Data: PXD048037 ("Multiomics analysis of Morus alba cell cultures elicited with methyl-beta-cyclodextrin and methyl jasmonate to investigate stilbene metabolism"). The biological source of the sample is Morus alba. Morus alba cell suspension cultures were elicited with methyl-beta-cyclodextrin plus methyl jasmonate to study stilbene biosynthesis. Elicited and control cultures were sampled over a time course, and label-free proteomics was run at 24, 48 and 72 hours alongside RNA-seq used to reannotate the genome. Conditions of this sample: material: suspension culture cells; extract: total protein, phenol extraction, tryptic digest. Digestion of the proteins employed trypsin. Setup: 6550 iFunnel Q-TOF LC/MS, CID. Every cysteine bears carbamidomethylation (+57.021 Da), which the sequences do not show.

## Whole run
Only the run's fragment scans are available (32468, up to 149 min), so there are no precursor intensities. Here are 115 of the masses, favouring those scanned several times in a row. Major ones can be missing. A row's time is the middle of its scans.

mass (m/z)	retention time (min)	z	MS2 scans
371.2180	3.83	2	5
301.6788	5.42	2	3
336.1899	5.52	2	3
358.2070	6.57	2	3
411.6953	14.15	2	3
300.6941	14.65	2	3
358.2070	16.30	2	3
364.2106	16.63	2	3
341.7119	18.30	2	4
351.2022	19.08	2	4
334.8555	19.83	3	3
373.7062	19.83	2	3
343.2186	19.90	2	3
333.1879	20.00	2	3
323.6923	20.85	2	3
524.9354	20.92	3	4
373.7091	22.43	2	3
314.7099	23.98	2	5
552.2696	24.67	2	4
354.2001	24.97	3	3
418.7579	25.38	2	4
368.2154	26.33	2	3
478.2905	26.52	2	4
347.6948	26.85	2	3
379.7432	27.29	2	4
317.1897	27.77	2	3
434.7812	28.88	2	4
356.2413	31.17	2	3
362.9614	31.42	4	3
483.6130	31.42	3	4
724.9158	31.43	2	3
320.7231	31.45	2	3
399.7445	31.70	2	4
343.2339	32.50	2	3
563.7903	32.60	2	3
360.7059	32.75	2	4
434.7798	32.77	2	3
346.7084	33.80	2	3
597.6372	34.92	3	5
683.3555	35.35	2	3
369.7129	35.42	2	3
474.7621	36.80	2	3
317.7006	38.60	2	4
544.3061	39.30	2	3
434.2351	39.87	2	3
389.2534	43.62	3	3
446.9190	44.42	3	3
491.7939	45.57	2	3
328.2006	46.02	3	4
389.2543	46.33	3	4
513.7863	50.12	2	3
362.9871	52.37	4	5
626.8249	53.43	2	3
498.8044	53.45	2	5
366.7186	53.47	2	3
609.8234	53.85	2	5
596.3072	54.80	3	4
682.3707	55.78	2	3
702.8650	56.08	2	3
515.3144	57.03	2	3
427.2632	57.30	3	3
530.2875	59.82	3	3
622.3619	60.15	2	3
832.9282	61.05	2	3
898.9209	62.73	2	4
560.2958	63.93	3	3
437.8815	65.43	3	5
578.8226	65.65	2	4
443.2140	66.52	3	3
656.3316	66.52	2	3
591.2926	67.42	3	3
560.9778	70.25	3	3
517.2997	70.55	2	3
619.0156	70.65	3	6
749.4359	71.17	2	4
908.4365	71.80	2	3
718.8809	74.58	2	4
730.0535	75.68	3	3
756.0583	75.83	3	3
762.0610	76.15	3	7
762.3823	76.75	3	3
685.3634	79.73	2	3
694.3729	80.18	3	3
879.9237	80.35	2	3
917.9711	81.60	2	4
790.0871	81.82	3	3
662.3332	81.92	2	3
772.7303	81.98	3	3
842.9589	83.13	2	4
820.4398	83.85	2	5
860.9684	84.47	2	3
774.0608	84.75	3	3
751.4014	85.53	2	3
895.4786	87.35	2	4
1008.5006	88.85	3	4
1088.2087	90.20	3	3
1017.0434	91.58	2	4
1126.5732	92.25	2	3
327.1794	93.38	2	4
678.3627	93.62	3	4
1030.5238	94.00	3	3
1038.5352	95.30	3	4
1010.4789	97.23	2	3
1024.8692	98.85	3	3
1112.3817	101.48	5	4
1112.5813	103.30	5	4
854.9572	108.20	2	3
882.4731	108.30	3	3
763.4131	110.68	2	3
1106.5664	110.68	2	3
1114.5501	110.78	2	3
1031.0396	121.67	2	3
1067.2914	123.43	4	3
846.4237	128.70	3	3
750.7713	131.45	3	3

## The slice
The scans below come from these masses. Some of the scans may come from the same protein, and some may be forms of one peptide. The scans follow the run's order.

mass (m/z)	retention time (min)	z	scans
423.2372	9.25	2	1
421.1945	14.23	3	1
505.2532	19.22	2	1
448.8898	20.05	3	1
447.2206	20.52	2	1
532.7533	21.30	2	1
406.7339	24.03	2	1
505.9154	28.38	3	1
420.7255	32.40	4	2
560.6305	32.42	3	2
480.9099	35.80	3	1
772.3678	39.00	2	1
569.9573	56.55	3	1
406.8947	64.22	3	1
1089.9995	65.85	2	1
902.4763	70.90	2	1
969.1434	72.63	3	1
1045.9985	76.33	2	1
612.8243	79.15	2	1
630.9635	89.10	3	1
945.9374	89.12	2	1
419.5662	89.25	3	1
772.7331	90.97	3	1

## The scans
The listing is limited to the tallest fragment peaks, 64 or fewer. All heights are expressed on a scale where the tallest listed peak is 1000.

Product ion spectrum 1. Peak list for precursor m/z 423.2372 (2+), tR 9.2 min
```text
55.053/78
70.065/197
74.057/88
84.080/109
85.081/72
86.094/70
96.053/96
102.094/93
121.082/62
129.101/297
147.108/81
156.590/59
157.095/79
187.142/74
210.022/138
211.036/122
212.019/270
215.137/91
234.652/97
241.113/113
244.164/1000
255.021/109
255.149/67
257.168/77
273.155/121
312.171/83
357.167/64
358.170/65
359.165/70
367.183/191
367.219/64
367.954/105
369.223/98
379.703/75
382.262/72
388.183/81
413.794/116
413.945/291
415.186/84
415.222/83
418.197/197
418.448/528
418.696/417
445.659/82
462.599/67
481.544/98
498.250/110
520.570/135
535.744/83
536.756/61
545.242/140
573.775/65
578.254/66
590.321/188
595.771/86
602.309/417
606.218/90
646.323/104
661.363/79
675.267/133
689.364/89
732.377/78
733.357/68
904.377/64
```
Fragment ions: P immonium 70.065 | K-NH3 immonium 84.080 | L/I immonium 86.094 | y1-H2O 129.101 | a2 187.142 | b2 215.137 | y2 244.164 | int(K(carb)TD) 388.183 | b5 602.309 | y6 732.377
Interpretation: ITK(carb)TDPK, likely, 65%
Source protein: glutathione transferase (L484_005714, W9QWL1, Morus notabilis), if the peptide is right

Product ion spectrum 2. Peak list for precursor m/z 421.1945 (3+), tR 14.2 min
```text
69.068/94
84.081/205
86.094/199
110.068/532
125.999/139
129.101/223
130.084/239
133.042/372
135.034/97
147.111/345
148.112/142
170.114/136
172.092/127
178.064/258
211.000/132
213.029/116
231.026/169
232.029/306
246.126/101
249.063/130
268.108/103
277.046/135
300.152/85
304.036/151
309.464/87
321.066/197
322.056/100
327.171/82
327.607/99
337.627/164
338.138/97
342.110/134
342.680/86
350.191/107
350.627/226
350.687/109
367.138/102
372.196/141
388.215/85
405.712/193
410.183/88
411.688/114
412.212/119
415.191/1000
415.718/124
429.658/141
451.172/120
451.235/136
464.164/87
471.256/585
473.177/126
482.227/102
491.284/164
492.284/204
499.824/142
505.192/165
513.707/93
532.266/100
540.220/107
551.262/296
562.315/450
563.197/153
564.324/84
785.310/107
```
Fragment ions: K-NH3 immonium 84.081 | L/I immonium 86.094 | H immonium 110.068 | y1-H2O 129.101 | y1-NH3 130.084 | a1 133.042 | y1 147.111 | b2 321.066 | y7²⁺ 350.191 | b5²⁺ 350.627 | y8-H2O²⁺ 405.712 | parent-H2O³⁺ 415.191 | b7²⁺ 429.658 | b8-H2O²⁺ 464.164 | y9²⁺ 471.256 | b8²⁺ 473.177 | y5 491.284 | b9-H2O²⁺ 513.707 | int(CLEH) 540.220 | y10²⁺ 551.262 | y6 562.315 | b4 563.197
Interpretation: CCLEHASSVAK, confident, 99%
Source protein: RuBisCO large subunit-binding protein subunit beta (L484_002945, W9QWD3, Morus notabilis)

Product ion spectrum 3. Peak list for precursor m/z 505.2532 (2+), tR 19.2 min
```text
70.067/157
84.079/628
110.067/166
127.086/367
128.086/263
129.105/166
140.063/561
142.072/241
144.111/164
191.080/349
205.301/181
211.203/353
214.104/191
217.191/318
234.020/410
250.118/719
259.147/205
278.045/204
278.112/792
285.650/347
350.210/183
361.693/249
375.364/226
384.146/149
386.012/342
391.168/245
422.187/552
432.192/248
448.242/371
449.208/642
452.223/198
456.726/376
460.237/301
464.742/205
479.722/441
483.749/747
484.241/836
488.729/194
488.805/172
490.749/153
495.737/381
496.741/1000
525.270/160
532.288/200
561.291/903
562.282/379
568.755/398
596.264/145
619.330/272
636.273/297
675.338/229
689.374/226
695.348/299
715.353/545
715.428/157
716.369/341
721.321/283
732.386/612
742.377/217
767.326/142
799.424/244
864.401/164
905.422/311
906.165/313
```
Fragment ions: a2 250.118 | b2 278.112 | b7²⁺ 432.192 | b3 449.208 | parent-NH3²⁺ 496.741 | y5 561.291 | b5 619.330 | y6-NH3 715.353 | y6 732.386
Interpretation: NYK(carb)GLEDK, probable, 85%
Source protein: glutathione transferase (L484_005714, W9QWL1, Morus notabilis)

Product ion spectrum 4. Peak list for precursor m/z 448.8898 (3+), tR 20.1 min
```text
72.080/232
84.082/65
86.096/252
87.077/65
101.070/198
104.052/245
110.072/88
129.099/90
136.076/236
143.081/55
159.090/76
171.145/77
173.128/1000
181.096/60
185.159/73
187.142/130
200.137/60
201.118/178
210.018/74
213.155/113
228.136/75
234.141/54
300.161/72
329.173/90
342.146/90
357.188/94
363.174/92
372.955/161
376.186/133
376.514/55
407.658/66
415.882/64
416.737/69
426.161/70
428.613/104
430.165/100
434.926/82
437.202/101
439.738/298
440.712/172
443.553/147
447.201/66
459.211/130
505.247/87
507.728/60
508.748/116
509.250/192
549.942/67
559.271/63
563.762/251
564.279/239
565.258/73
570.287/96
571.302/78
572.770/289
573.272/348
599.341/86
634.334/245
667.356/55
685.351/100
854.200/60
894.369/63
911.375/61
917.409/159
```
Fragment ions: V immonium 72.080 | L/I immonium 86.096 | Q immonium 101.070 | M immonium 104.052 | H immonium 110.072 | a2 173.128 | y2 234.141 | y6²⁺ 329.173 | y8²⁺ 459.211 | y9²⁺ 508.748 | y10-H2O²⁺ 563.762 | y10²⁺ 572.770 | y10²⁺ iso1 573.272 | y8 917.409
Interpretation: SLQVMESHQASK, possible, 45%
Source protein: 4-hydroxy-tetrahydrodipicolinate reductase (L484_016953, W9QQT4, Morus notabilis), if the peptide is right

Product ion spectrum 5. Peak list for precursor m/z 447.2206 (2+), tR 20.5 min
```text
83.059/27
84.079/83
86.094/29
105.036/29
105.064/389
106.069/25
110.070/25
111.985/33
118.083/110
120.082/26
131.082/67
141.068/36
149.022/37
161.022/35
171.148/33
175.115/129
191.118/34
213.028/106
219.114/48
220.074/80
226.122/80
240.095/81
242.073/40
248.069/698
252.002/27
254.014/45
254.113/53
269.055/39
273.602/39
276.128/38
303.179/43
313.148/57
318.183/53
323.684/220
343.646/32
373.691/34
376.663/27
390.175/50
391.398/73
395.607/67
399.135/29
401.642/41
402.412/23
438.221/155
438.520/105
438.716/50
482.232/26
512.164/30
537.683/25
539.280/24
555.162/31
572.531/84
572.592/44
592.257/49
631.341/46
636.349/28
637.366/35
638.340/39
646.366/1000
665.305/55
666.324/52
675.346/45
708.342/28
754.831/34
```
Fragment ions: no ion series assigned
Interpretation: not identified

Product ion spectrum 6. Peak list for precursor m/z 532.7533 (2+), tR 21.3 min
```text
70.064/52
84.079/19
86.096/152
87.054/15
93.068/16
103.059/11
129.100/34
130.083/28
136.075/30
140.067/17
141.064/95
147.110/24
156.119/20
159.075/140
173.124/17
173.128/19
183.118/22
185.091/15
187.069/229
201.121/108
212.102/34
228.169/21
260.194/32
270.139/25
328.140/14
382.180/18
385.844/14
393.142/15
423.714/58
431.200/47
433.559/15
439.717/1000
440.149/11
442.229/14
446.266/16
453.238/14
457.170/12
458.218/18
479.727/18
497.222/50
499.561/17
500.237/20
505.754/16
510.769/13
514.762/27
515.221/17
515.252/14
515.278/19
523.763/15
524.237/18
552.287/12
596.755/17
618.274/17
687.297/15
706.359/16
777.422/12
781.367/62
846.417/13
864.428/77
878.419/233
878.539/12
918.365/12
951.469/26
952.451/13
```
Fragment ions: no ion series assigned
Interpretation: no peptide assigned

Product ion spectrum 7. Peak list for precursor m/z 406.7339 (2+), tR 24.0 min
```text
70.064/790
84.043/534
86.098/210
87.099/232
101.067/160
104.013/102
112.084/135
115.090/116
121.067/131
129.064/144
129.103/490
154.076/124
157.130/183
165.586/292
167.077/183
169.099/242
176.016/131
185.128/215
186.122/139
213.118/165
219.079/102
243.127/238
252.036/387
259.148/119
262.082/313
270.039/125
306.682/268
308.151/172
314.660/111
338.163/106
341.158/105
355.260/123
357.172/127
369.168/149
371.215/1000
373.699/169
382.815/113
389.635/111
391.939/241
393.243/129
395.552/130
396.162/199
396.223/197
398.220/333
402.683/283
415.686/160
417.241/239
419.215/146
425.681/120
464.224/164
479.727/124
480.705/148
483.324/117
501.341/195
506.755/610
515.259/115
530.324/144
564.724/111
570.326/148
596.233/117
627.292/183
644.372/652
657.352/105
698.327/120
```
Fragment ions: P immonium 70.064 | E-H2O immonium 84.043 | L/I immonium 86.098 | b2 169.099 | y6²⁺ 371.215 | b4 396.223 | parent-NH3²⁺ 398.220 | y3 417.241 | y4 530.324 | y5 644.372
Interpretation: APNIIER, probable, 95%
Source protein: Uncharacterized protein (L484_013479, W9QE49, Morus notabilis)

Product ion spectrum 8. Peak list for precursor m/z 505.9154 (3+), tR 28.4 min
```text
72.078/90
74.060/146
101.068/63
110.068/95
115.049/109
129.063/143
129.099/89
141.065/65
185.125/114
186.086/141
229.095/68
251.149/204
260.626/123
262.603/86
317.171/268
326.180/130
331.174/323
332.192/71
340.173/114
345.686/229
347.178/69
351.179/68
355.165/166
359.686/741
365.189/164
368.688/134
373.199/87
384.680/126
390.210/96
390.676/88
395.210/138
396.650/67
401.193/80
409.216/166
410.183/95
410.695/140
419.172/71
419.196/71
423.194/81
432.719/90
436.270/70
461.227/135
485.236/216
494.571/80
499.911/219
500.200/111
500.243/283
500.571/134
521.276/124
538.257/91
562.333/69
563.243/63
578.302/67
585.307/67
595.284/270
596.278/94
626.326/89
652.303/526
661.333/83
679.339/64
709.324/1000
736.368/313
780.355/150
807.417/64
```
Fragment ions: V immonium 72.078 | T immonium 74.060 | H immonium 110.068 | int(GG) 115.049 | int(GA) 129.063 | int(GAG) 186.086 | b2 251.149 | y4-H2O²⁺ 260.626 | b7-H2O²⁺ 331.174 | b7²⁺ 340.173 | b3-H2O 347.178 | y7²⁺ 355.165 | b8-H2O²⁺ 359.686 | b3 365.189 | b8²⁺ 368.688 | y8²⁺ 390.676 | b9-H2O²⁺ 395.210 | y3 409.216 | y9-H2O²⁺ 410.183 | y9²⁺ 419.196 | b10²⁺ 432.719 | b11²⁺ 461.227 | parent-H2O³⁺ 499.911 | parent-NH3³⁺ 500.243 | b5 521.276 | y4 538.257 | b6 578.302 | y5 595.284 | y6 652.303 | b7-H2O 661.333 | b7 679.339 | y7 709.324 | b8 736.368 | y8 780.355 | b9 807.417
Interpretation: HLNVGGTGAGGGESFR, confident, 99%
Source protein: 21 kDa protein (L484_011998, W9RGV6, Morus notabilis)

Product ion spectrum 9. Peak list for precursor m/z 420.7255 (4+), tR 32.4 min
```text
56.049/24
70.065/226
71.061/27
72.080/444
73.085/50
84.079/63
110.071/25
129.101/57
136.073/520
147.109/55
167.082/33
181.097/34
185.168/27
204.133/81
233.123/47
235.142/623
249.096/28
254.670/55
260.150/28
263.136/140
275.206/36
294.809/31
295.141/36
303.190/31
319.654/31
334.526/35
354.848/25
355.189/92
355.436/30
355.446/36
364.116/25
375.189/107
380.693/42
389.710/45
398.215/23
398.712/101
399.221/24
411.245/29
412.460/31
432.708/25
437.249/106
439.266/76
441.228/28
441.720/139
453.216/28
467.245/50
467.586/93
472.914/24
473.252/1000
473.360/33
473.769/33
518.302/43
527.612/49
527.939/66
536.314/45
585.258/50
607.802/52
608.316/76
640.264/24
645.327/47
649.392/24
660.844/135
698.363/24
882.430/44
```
Fragment ions: P immonium 70.065 | V immonium 72.080 | K-NH3 immonium 84.079 | H immonium 110.071 | y1-H2O 129.101 | Y immonium 136.073 | y2 204.133 | a2 235.142 | b2 263.136 | y13⁴⁺ 355.189 | y8-H2O²⁺ 432.708 | int(PPNK) 437.249 | int(PNKV) 439.266 | y8²⁺ 441.720 | y13³⁺ 473.252 | y14³⁺ 527.612 | int(PPNKV) 536.314 | y5 585.258 | y12²⁺ 660.844 | y8 882.430
Interpretation: VYPPNKVPSLEHDGK, probable, 90%
Source protein: glutathione transferase (L484_005714, W9QWL1, Morus notabilis)

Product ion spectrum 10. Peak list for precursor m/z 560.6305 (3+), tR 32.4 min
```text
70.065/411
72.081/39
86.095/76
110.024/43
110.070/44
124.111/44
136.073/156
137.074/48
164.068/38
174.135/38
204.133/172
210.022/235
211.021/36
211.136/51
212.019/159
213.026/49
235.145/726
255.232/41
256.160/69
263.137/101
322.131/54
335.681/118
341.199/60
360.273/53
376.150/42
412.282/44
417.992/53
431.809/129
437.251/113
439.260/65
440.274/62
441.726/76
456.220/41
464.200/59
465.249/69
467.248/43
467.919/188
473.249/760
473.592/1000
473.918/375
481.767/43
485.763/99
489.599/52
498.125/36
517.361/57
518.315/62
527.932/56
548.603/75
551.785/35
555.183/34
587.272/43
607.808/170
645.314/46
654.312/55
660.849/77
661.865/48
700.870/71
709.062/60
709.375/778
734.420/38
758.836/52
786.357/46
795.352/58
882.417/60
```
The same neutral mass as scan 9, at another charge and at about the same time. The peaks in common include that scan's b2, y2, y8, y8²⁺, y12²⁺ and y13³⁺.
Fragment ions: P immonium 70.065 | V immonium 72.081 | L/I immonium 86.095 | H immonium 110.070 | Y immonium 136.073 | y2 204.133 | a2 235.145 | b2 263.137 | int(PPNK) 437.251 | y8²⁺ 441.726 | y4 456.220 | y13³⁺ 473.249 | y12²⁺ 660.849 | y13-NH3²⁺ 700.870 | y13²⁺ 709.375 | y8 882.417
Interpretation: VYPPNKVPSLEHDGK, probable, 90%
Source protein: glutathione transferase (L484_005714, W9QWL1, Morus notabilis)

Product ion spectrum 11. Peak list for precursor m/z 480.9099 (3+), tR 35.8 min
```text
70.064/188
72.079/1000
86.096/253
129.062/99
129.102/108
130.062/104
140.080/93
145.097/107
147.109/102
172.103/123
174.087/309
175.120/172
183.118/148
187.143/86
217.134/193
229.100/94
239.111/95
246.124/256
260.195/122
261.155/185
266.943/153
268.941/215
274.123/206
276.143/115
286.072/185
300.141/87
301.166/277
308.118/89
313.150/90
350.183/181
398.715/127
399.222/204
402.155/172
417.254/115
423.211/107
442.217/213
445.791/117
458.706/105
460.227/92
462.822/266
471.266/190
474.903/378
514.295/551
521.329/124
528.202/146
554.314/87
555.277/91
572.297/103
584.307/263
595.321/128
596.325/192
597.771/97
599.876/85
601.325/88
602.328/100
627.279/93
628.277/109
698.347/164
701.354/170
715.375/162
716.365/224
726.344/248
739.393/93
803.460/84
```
Fragment ions: P immonium 70.064 | V immonium 72.079 | L/I immonium 86.096 | y1 175.120 | y5²⁺ 301.166 | y7-H2O²⁺ 398.715 | y3 417.254 | parent-H2O³⁺ 474.903 | y4 514.295 | b5 528.202 | y5-NH3 584.307 | y5 601.325 | b6 627.279 | y6-NH3 698.347 | y6 715.375 | b7 726.344
Interpretation: MMHAGVVNSPIER, confident, 99%
Source protein: Transcription initiation factor IIA large subunit (L484_025302, W9S509, Morus notabilis)

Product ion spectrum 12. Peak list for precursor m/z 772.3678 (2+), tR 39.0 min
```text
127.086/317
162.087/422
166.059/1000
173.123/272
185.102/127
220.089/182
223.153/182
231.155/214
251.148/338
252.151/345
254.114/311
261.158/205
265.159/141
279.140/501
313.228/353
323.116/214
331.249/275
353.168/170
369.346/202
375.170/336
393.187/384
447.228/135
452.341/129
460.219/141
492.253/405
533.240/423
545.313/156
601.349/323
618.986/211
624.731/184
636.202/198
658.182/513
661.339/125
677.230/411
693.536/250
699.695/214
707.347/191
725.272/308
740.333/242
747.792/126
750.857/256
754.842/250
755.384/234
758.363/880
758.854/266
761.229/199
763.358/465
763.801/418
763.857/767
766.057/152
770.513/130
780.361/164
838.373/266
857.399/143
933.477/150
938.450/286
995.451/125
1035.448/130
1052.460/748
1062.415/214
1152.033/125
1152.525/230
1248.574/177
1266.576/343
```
Compared with scan 8, the neutral mass is about 28.00 Da heavier. Shared peaks include scan 8's y8. Shifted by that mass: that scan's b2 to 279.140, b3 to 393.187, b7 to 707.347.
Fragment ions: b1 166.059 | a2 251.148 | b2 279.140 | b3-H2O 375.170 | b3 393.187 | b4 492.253 | b7 707.347 | parent-H2O²⁺ 763.358 | parent-NH3²⁺ 763.857 | y8 780.361 | y10 938.450 | y11 995.451 | y12-NH3 1035.448 | y12 1052.460 | y14-NH3 1248.574
Interpretation: (fo)-HLNVGGTGAGGGESFR, likely, 80%
Source protein: 21 kDa protein (L484_011998, W9RGV6, Morus notabilis), if the peptide is right

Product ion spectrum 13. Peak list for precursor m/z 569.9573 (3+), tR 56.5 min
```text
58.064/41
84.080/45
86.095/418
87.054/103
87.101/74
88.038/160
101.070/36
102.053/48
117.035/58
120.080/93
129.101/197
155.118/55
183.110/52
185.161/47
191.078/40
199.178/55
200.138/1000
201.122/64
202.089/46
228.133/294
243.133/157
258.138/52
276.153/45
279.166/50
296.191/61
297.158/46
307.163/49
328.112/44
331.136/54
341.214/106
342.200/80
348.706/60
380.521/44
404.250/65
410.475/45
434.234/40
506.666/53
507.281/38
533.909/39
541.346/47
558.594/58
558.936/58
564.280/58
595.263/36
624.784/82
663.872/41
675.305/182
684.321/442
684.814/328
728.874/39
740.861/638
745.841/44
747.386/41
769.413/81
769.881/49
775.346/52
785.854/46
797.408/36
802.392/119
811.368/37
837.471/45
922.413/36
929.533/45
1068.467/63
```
Fragment ions: K-NH3 immonium 84.080 | L/I immonium 86.095 | a1 87.054 | D immonium 88.038 | Q immonium 101.070 | y1-H2O 129.101 | a2 200.138 | b2 228.133 | int(IE) 243.133 | y2 276.153 | b3 341.214 | int(IEV) 342.200 | y3 404.250 | parent-NH3³⁺ 564.280 | y11-H2O²⁺ 675.305 | y11²⁺ 684.321 | y12²⁺ 740.861 | b7 769.413 | y13²⁺ 797.408 | y6 811.368 | y7-NH3 922.413 | y8 1068.467
Interpretation: NLIEVAEQDYEKEK, probable, 90%
Source protein: a variant or close relative of RuBisCO large subunit-binding protein subunit beta (L484_002945, W9QWD3, Morus notabilis)

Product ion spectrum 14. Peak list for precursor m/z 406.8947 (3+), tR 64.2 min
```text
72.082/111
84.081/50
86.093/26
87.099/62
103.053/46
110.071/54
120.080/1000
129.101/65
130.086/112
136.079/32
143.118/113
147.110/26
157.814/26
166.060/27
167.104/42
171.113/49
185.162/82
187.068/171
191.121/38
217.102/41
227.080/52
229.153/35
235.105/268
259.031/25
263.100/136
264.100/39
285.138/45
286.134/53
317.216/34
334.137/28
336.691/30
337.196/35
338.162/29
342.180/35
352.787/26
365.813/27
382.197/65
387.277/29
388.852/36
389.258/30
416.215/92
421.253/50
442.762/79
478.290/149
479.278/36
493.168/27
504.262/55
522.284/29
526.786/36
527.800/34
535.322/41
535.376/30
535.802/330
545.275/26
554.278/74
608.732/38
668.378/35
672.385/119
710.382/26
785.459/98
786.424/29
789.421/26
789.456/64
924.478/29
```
Fragment ions: no ion series assigned
Interpretation: unidentified

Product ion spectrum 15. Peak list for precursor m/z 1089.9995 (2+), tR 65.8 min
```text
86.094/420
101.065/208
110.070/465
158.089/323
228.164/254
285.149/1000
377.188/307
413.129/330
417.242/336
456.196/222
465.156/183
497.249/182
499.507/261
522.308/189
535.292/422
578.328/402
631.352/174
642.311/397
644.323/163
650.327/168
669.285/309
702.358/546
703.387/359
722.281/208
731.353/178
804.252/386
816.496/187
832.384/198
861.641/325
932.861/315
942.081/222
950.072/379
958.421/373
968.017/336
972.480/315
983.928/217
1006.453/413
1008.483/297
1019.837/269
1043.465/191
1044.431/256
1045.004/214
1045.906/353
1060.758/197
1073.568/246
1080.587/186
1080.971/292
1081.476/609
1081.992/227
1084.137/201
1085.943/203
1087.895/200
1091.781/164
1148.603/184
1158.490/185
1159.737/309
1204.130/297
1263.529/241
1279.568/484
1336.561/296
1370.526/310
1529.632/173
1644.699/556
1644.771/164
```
Fragment ions: L/I immonium 86.094 | H immonium 110.070 | y3 417.242 | b6 535.292 | y5 631.352 | b7 650.327 | parent-H2O²⁺ 1080.971 | parent-NH3²⁺ 1081.476 | b11 1158.490 | y14 1644.699
Interpretation: AAAALHDCFSNFGDAVDEIR, probable, 90%
Source protein: 21 kDa protein (L484_011998, W9RGV6, Morus notabilis)

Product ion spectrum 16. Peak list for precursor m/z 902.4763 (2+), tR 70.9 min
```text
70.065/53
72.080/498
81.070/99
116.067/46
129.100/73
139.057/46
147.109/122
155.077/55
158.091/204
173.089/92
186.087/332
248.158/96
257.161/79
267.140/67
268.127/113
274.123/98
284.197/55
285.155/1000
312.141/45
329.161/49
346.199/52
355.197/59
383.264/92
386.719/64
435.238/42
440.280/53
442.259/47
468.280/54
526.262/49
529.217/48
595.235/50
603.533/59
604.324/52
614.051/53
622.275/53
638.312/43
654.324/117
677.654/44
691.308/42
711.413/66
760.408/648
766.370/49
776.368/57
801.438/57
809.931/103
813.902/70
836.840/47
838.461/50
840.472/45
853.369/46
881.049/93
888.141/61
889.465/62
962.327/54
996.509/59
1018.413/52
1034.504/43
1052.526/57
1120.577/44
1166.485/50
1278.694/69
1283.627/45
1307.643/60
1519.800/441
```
Fragment ions: P immonium 70.065 | V immonium 72.080 | a2 158.091 | b2 186.087 | y2 248.158 | a3 257.161 | b3-NH3 268.127 | b3 285.155 | int(PGSI) 355.197 | int(PGSIL) 468.280 | b6 526.262 | y5 604.324 | y14²⁺ 760.408 | y7 776.368 | y15²⁺ 809.931 | y8 889.465 | y9-H2O 1034.504 | y9 1052.526 | y11 1278.694 | y14 1519.800
Interpretation: NAVPGSILYLDGNLETK, confident, 99%
Source protein: Single-stranded DNA-binding protein (L484_022283, W9SGS7, Morus notabilis)

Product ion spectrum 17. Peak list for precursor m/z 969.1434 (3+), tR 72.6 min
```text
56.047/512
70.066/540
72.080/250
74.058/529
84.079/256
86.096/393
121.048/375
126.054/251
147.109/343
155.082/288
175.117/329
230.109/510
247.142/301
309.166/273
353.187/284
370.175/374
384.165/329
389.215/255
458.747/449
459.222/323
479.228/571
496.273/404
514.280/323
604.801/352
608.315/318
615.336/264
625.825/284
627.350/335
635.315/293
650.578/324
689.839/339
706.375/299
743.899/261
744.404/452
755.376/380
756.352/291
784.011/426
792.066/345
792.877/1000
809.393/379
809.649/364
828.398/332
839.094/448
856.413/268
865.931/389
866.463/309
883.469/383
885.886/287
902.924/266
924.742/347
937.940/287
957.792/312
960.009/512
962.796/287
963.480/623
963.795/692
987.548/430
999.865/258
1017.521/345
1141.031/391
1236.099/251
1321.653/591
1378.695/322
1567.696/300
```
Fragment ions: no ion series assigned
Interpretation: not identified

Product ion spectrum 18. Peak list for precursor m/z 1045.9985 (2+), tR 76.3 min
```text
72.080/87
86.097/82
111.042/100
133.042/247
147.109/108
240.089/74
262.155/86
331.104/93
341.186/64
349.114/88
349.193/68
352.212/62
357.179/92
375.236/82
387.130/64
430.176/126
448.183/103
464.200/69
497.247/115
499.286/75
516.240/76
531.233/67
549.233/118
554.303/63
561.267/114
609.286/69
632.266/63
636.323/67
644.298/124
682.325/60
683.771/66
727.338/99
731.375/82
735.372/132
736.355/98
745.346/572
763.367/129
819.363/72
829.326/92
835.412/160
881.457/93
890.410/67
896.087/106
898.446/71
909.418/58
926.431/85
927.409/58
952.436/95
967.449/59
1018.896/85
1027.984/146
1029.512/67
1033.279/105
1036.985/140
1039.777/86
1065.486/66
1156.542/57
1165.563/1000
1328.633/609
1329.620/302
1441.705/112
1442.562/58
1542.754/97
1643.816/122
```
Fragment ions: V immonium 72.080 | L/I immonium 86.097 | C(cam) immonium 133.042 | y2 262.155 | b3-H2O 331.104 | b3 349.114 | y3 375.236 | b4-H2O 430.176 | b4 448.183 | b5-H2O 531.233 | b5 549.233 | b6-H2O 632.266 | a7 735.372 | b7-H2O 745.346 | b7 763.367 | b8 926.431 | parent-H2O²⁺ 1036.985 | y10 1165.563 | y11 1328.633 | y12 1441.705 | y13 1542.754 | y14 1643.816
Interpretation: TSCVTTLYPDVCFTALSR, probable, 90%
Source protein: 21 kDa protein (L484_011998, W9RGV6, Morus notabilis)

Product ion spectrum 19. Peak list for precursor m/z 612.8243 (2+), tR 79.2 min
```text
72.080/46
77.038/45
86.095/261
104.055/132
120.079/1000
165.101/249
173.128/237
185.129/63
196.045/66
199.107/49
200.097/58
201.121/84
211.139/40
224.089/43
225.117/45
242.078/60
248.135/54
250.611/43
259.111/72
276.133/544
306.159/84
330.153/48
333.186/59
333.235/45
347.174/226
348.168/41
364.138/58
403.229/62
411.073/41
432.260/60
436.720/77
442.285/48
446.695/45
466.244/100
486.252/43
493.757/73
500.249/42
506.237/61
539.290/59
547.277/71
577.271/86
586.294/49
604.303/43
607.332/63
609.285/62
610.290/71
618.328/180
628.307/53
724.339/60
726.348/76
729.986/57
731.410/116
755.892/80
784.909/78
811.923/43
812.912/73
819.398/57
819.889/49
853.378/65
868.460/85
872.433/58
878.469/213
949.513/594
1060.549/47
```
Fragment ions: V immonium 72.080 | L/I immonium 86.095 | F immonium 120.079 | int(LA) 185.129 | a2 248.135 | b2-NH3 259.111 | b2 276.133 | y2 333.186 | b3 347.174 | y3 432.260 | y9²⁺ 539.290 | y4 547.277 | parent-NH3²⁺ 604.303 | b5 607.332 | y5 618.328 | y6 731.410 | y7 878.469 | y8 949.513 | y9-NH3 1060.549
Interpretation: FQAFLADVWK, confident, 99%
Source protein: glutathione transferase (L484_005714, W9QWL1, Morus notabilis)

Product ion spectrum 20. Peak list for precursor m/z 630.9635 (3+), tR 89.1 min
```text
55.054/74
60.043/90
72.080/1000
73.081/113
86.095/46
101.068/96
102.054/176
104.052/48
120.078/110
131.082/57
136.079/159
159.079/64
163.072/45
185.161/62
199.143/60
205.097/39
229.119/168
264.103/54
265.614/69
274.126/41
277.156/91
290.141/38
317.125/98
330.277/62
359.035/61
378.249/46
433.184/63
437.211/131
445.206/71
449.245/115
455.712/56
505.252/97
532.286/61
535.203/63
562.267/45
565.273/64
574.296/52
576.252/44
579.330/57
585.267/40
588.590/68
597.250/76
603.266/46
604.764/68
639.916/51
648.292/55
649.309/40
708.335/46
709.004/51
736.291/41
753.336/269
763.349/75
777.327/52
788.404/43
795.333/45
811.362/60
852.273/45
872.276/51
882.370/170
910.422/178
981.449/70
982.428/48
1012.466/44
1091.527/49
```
Fragment ions: V immonium 72.080 | L/I immonium 86.095 | E immonium 102.054 | M immonium 104.052 | F immonium 120.078 | a2 131.082 | Y immonium 136.079 | b2 159.079 | int(VV) 199.143 | int(VE) 229.119 | int(LY) 277.156 | y2 290.141 | int(GMQ) 317.125 | y7-NH3²⁺ 433.184 | y3 437.211 | y4 565.273 | b6 648.292 | y6 753.336 | b7 811.362 | y7 882.370 | b8 910.422 | y8 981.449
Interpretation: SADNFLYVVEGMQFDR, confident, 99%
Source protein: a variant or close relative of RuBisCO large subunit-binding protein subunit beta (L484_002945, W9QWD3, Morus notabilis)

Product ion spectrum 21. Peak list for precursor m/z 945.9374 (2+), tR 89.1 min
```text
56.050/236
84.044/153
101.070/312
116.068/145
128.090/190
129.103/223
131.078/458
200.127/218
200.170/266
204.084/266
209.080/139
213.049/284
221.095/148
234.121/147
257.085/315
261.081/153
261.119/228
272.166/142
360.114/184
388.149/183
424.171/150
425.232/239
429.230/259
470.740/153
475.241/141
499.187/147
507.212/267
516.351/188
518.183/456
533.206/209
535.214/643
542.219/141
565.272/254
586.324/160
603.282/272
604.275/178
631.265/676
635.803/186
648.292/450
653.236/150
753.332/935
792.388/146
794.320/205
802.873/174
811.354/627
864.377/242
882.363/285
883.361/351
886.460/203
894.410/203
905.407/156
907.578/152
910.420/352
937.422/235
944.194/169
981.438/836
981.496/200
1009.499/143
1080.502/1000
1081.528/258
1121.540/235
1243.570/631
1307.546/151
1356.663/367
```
Same neutral mass as scan 20, at another charge and at about the same time. Shared peaks include scan 20's b6, b7, b8, y4, y6, y7 and y8.
Fragment ions: E-H2O immonium 84.044 | Q immonium 101.070 | a2 131.078 | b4 388.149 | b5-NH3 518.183 | b5 535.214 | y4 565.272 | b6-NH3 631.265 | b6 648.292 | y6 753.332 | b7-NH3 794.320 | b7 811.354 | y7-H2O 864.377 | y7 882.363 | b8 910.420 | parent-NH3²⁺ 937.422 | y8 981.438 | a9 981.496 | b9 1009.499 | y9 1080.502 | y10 1243.570 | y11 1356.663
Interpretation: SADNFLYVVEGMQFDR, confident, 99%
Source protein: a variant or close relative of RuBisCO large subunit-binding protein subunit beta (L484_002945, W9QWD3, Morus notabilis)

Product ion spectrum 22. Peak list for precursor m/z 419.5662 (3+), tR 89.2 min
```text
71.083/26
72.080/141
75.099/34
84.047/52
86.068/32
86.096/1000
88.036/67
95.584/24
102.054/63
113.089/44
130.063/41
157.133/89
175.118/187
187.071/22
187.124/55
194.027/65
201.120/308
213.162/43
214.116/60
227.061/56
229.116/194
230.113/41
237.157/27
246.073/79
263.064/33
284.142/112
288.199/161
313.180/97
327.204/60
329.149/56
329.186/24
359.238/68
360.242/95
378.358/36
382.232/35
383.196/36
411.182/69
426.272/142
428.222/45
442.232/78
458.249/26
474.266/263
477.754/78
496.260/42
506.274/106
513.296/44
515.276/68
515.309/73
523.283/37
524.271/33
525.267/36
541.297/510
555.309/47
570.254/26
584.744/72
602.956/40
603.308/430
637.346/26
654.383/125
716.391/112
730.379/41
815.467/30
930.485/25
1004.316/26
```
Fragment ions: V immonium 72.080 | L/I immonium 86.096 | E immonium 102.054 | y1 175.118 | int(DA) 187.071 | a2 201.120 | int(VN) 214.116 | b2 229.116 | y2 288.199 | int(LVN) 327.204 | y3 359.238 | int(LVNV) 426.272 | b4 442.232 | y4 474.266 | y9-NH3²⁺ 506.274 | b5-H2O 523.283 | b5-NH3 524.271 | b5 541.297 | y5 603.308 | b6-NH3 637.346 | b6 654.383 | y6 716.391 | y7 815.467
Interpretation: DLVNVLEDAIR, confident, 99%
Source protein: a variant or close relative of RuBisCO large subunit-binding protein subunit beta (L484_002945, W9QWD3, Morus notabilis)

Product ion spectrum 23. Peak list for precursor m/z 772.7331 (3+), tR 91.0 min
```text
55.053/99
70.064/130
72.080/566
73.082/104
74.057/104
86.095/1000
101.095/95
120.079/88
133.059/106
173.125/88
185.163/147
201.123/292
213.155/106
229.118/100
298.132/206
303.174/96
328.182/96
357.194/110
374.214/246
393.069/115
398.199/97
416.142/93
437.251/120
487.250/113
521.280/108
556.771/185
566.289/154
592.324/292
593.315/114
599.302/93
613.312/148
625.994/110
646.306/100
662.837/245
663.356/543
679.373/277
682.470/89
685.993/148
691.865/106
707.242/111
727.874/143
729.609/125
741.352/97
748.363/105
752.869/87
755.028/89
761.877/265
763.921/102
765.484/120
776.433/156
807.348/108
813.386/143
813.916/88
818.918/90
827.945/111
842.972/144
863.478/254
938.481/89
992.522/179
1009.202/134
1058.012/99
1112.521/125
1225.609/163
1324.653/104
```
Fragment ions: V immonium 72.080 | V immonium iso1 73.082 | L/I immonium 86.095 | F immonium 120.079 | int(IS) 201.123 | int(DI) 229.118 | y2 303.174 | y3-NH3 357.194 | y3 374.214 | b4 437.251 | y4 521.280 | b11²⁺ 556.771 | b5 566.289 | y5 592.324 | b12²⁺ 613.312 | b13²⁺ 662.837 | y6 663.356 | b6 679.373 | b15-H2O²⁺ 761.877 | y7 776.433 | y8 863.478 | y9 992.522 | b11 1112.521 | b12 1225.609 | b13 1324.653
Interpretation: SHVLEISSGSDIVESIAAFAQR, confident, 99%
Source protein: AT-hook motif nuclear-localized protein (L484_025356, W9R2C7, Morus notabilis)

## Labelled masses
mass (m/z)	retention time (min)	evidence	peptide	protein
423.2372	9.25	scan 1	ITK(carb)TDPK (uncertain)	glutathione transferase (W9QWL1), if the peptide is right
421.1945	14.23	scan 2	CCLEHASSVAK	RuBisCO large subunit-binding protein subunit beta (W9QWD3)
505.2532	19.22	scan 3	NYK(carb)GLEDK	glutathione transferase (W9QWL1)
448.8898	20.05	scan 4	SLQVMESHQASK (only a guess)	4-hydroxy-tetrahydrodipicolinate reductase (W9QQT4), if the peptide is right
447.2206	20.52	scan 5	no label	-
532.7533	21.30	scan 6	no label	-
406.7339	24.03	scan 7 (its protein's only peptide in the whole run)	APNIIER	Uncharacterized protein (W9QE49) (rests on one peptide)
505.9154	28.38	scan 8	HLNVGGTGAGGGESFR	21 kDa protein (W9RGV6)
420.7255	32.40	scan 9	VYPPNKVPSLEHDGK	glutathione transferase (W9QWL1)
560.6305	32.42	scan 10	VYPPNKVPSLEHDGK	glutathione transferase (W9QWL1)
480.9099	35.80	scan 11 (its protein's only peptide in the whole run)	MMHAGVVNSPIER	Transcription initiation factor IIA large subunit (W9S509) (rests on one peptide)
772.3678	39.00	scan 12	(fo)-HLNVGGTGAGGGESFR (uncertain)	21 kDa protein (W9RGV6), if the peptide is right
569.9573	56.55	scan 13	NLIEVAEQDYEKEK	a variant or close relative of RuBisCO large subunit-binding protein subunit beta (W9QWD3)
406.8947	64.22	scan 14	no label	-
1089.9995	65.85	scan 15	AAAALHDCFSNFGDAVDEIR	21 kDa protein (W9RGV6)
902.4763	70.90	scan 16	NAVPGSILYLDGNLETK	Single-stranded DNA-binding protein (W9SGS7)
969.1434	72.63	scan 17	no label	-
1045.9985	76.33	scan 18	TSCVTTLYPDVCFTALSR	21 kDa protein (W9RGV6)
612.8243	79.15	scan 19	FQAFLADVWK	glutathione transferase (W9QWL1)
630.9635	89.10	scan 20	SADNFLYVVEGMQFDR	a variant or close relative of RuBisCO large subunit-binding protein subunit beta (W9QWD3)
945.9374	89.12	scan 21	SADNFLYVVEGMQFDR	a variant or close relative of RuBisCO large subunit-binding protein subunit beta (W9QWD3)
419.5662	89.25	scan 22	DLVNVLEDAIR	a variant or close relative of RuBisCO large subunit-binding protein subunit beta (W9QWD3)
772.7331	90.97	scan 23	SHVLEISSGSDIVESIAAFAQR	AT-hook motif nuclear-localized protein (W9R2C7)

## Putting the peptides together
- Scans 2, 13, 20, 21 and 22: 4 peptides of RuBisCO large subunit-binding protein subunit beta (L484_002945, W9QWD3, Morus notabilis) or of its close relatives.
- Scans 3, 9, 10 and 19: 3 peptides of glutathione transferase (L484_005714, W9QWL1, Morus notabilis). These scans cover residues 48-55, 74-88 and 195-204 of its 418 residues. Scan 1 may belong here too.
- Scans 8, 15 and 18: 3 peptides of 21 kDa protein (L484_011998, W9RGV6, Morus notabilis). These scans cover residues 48-65, 111-130 and 138-153 of its 216 residues. Scan 12 may belong here too.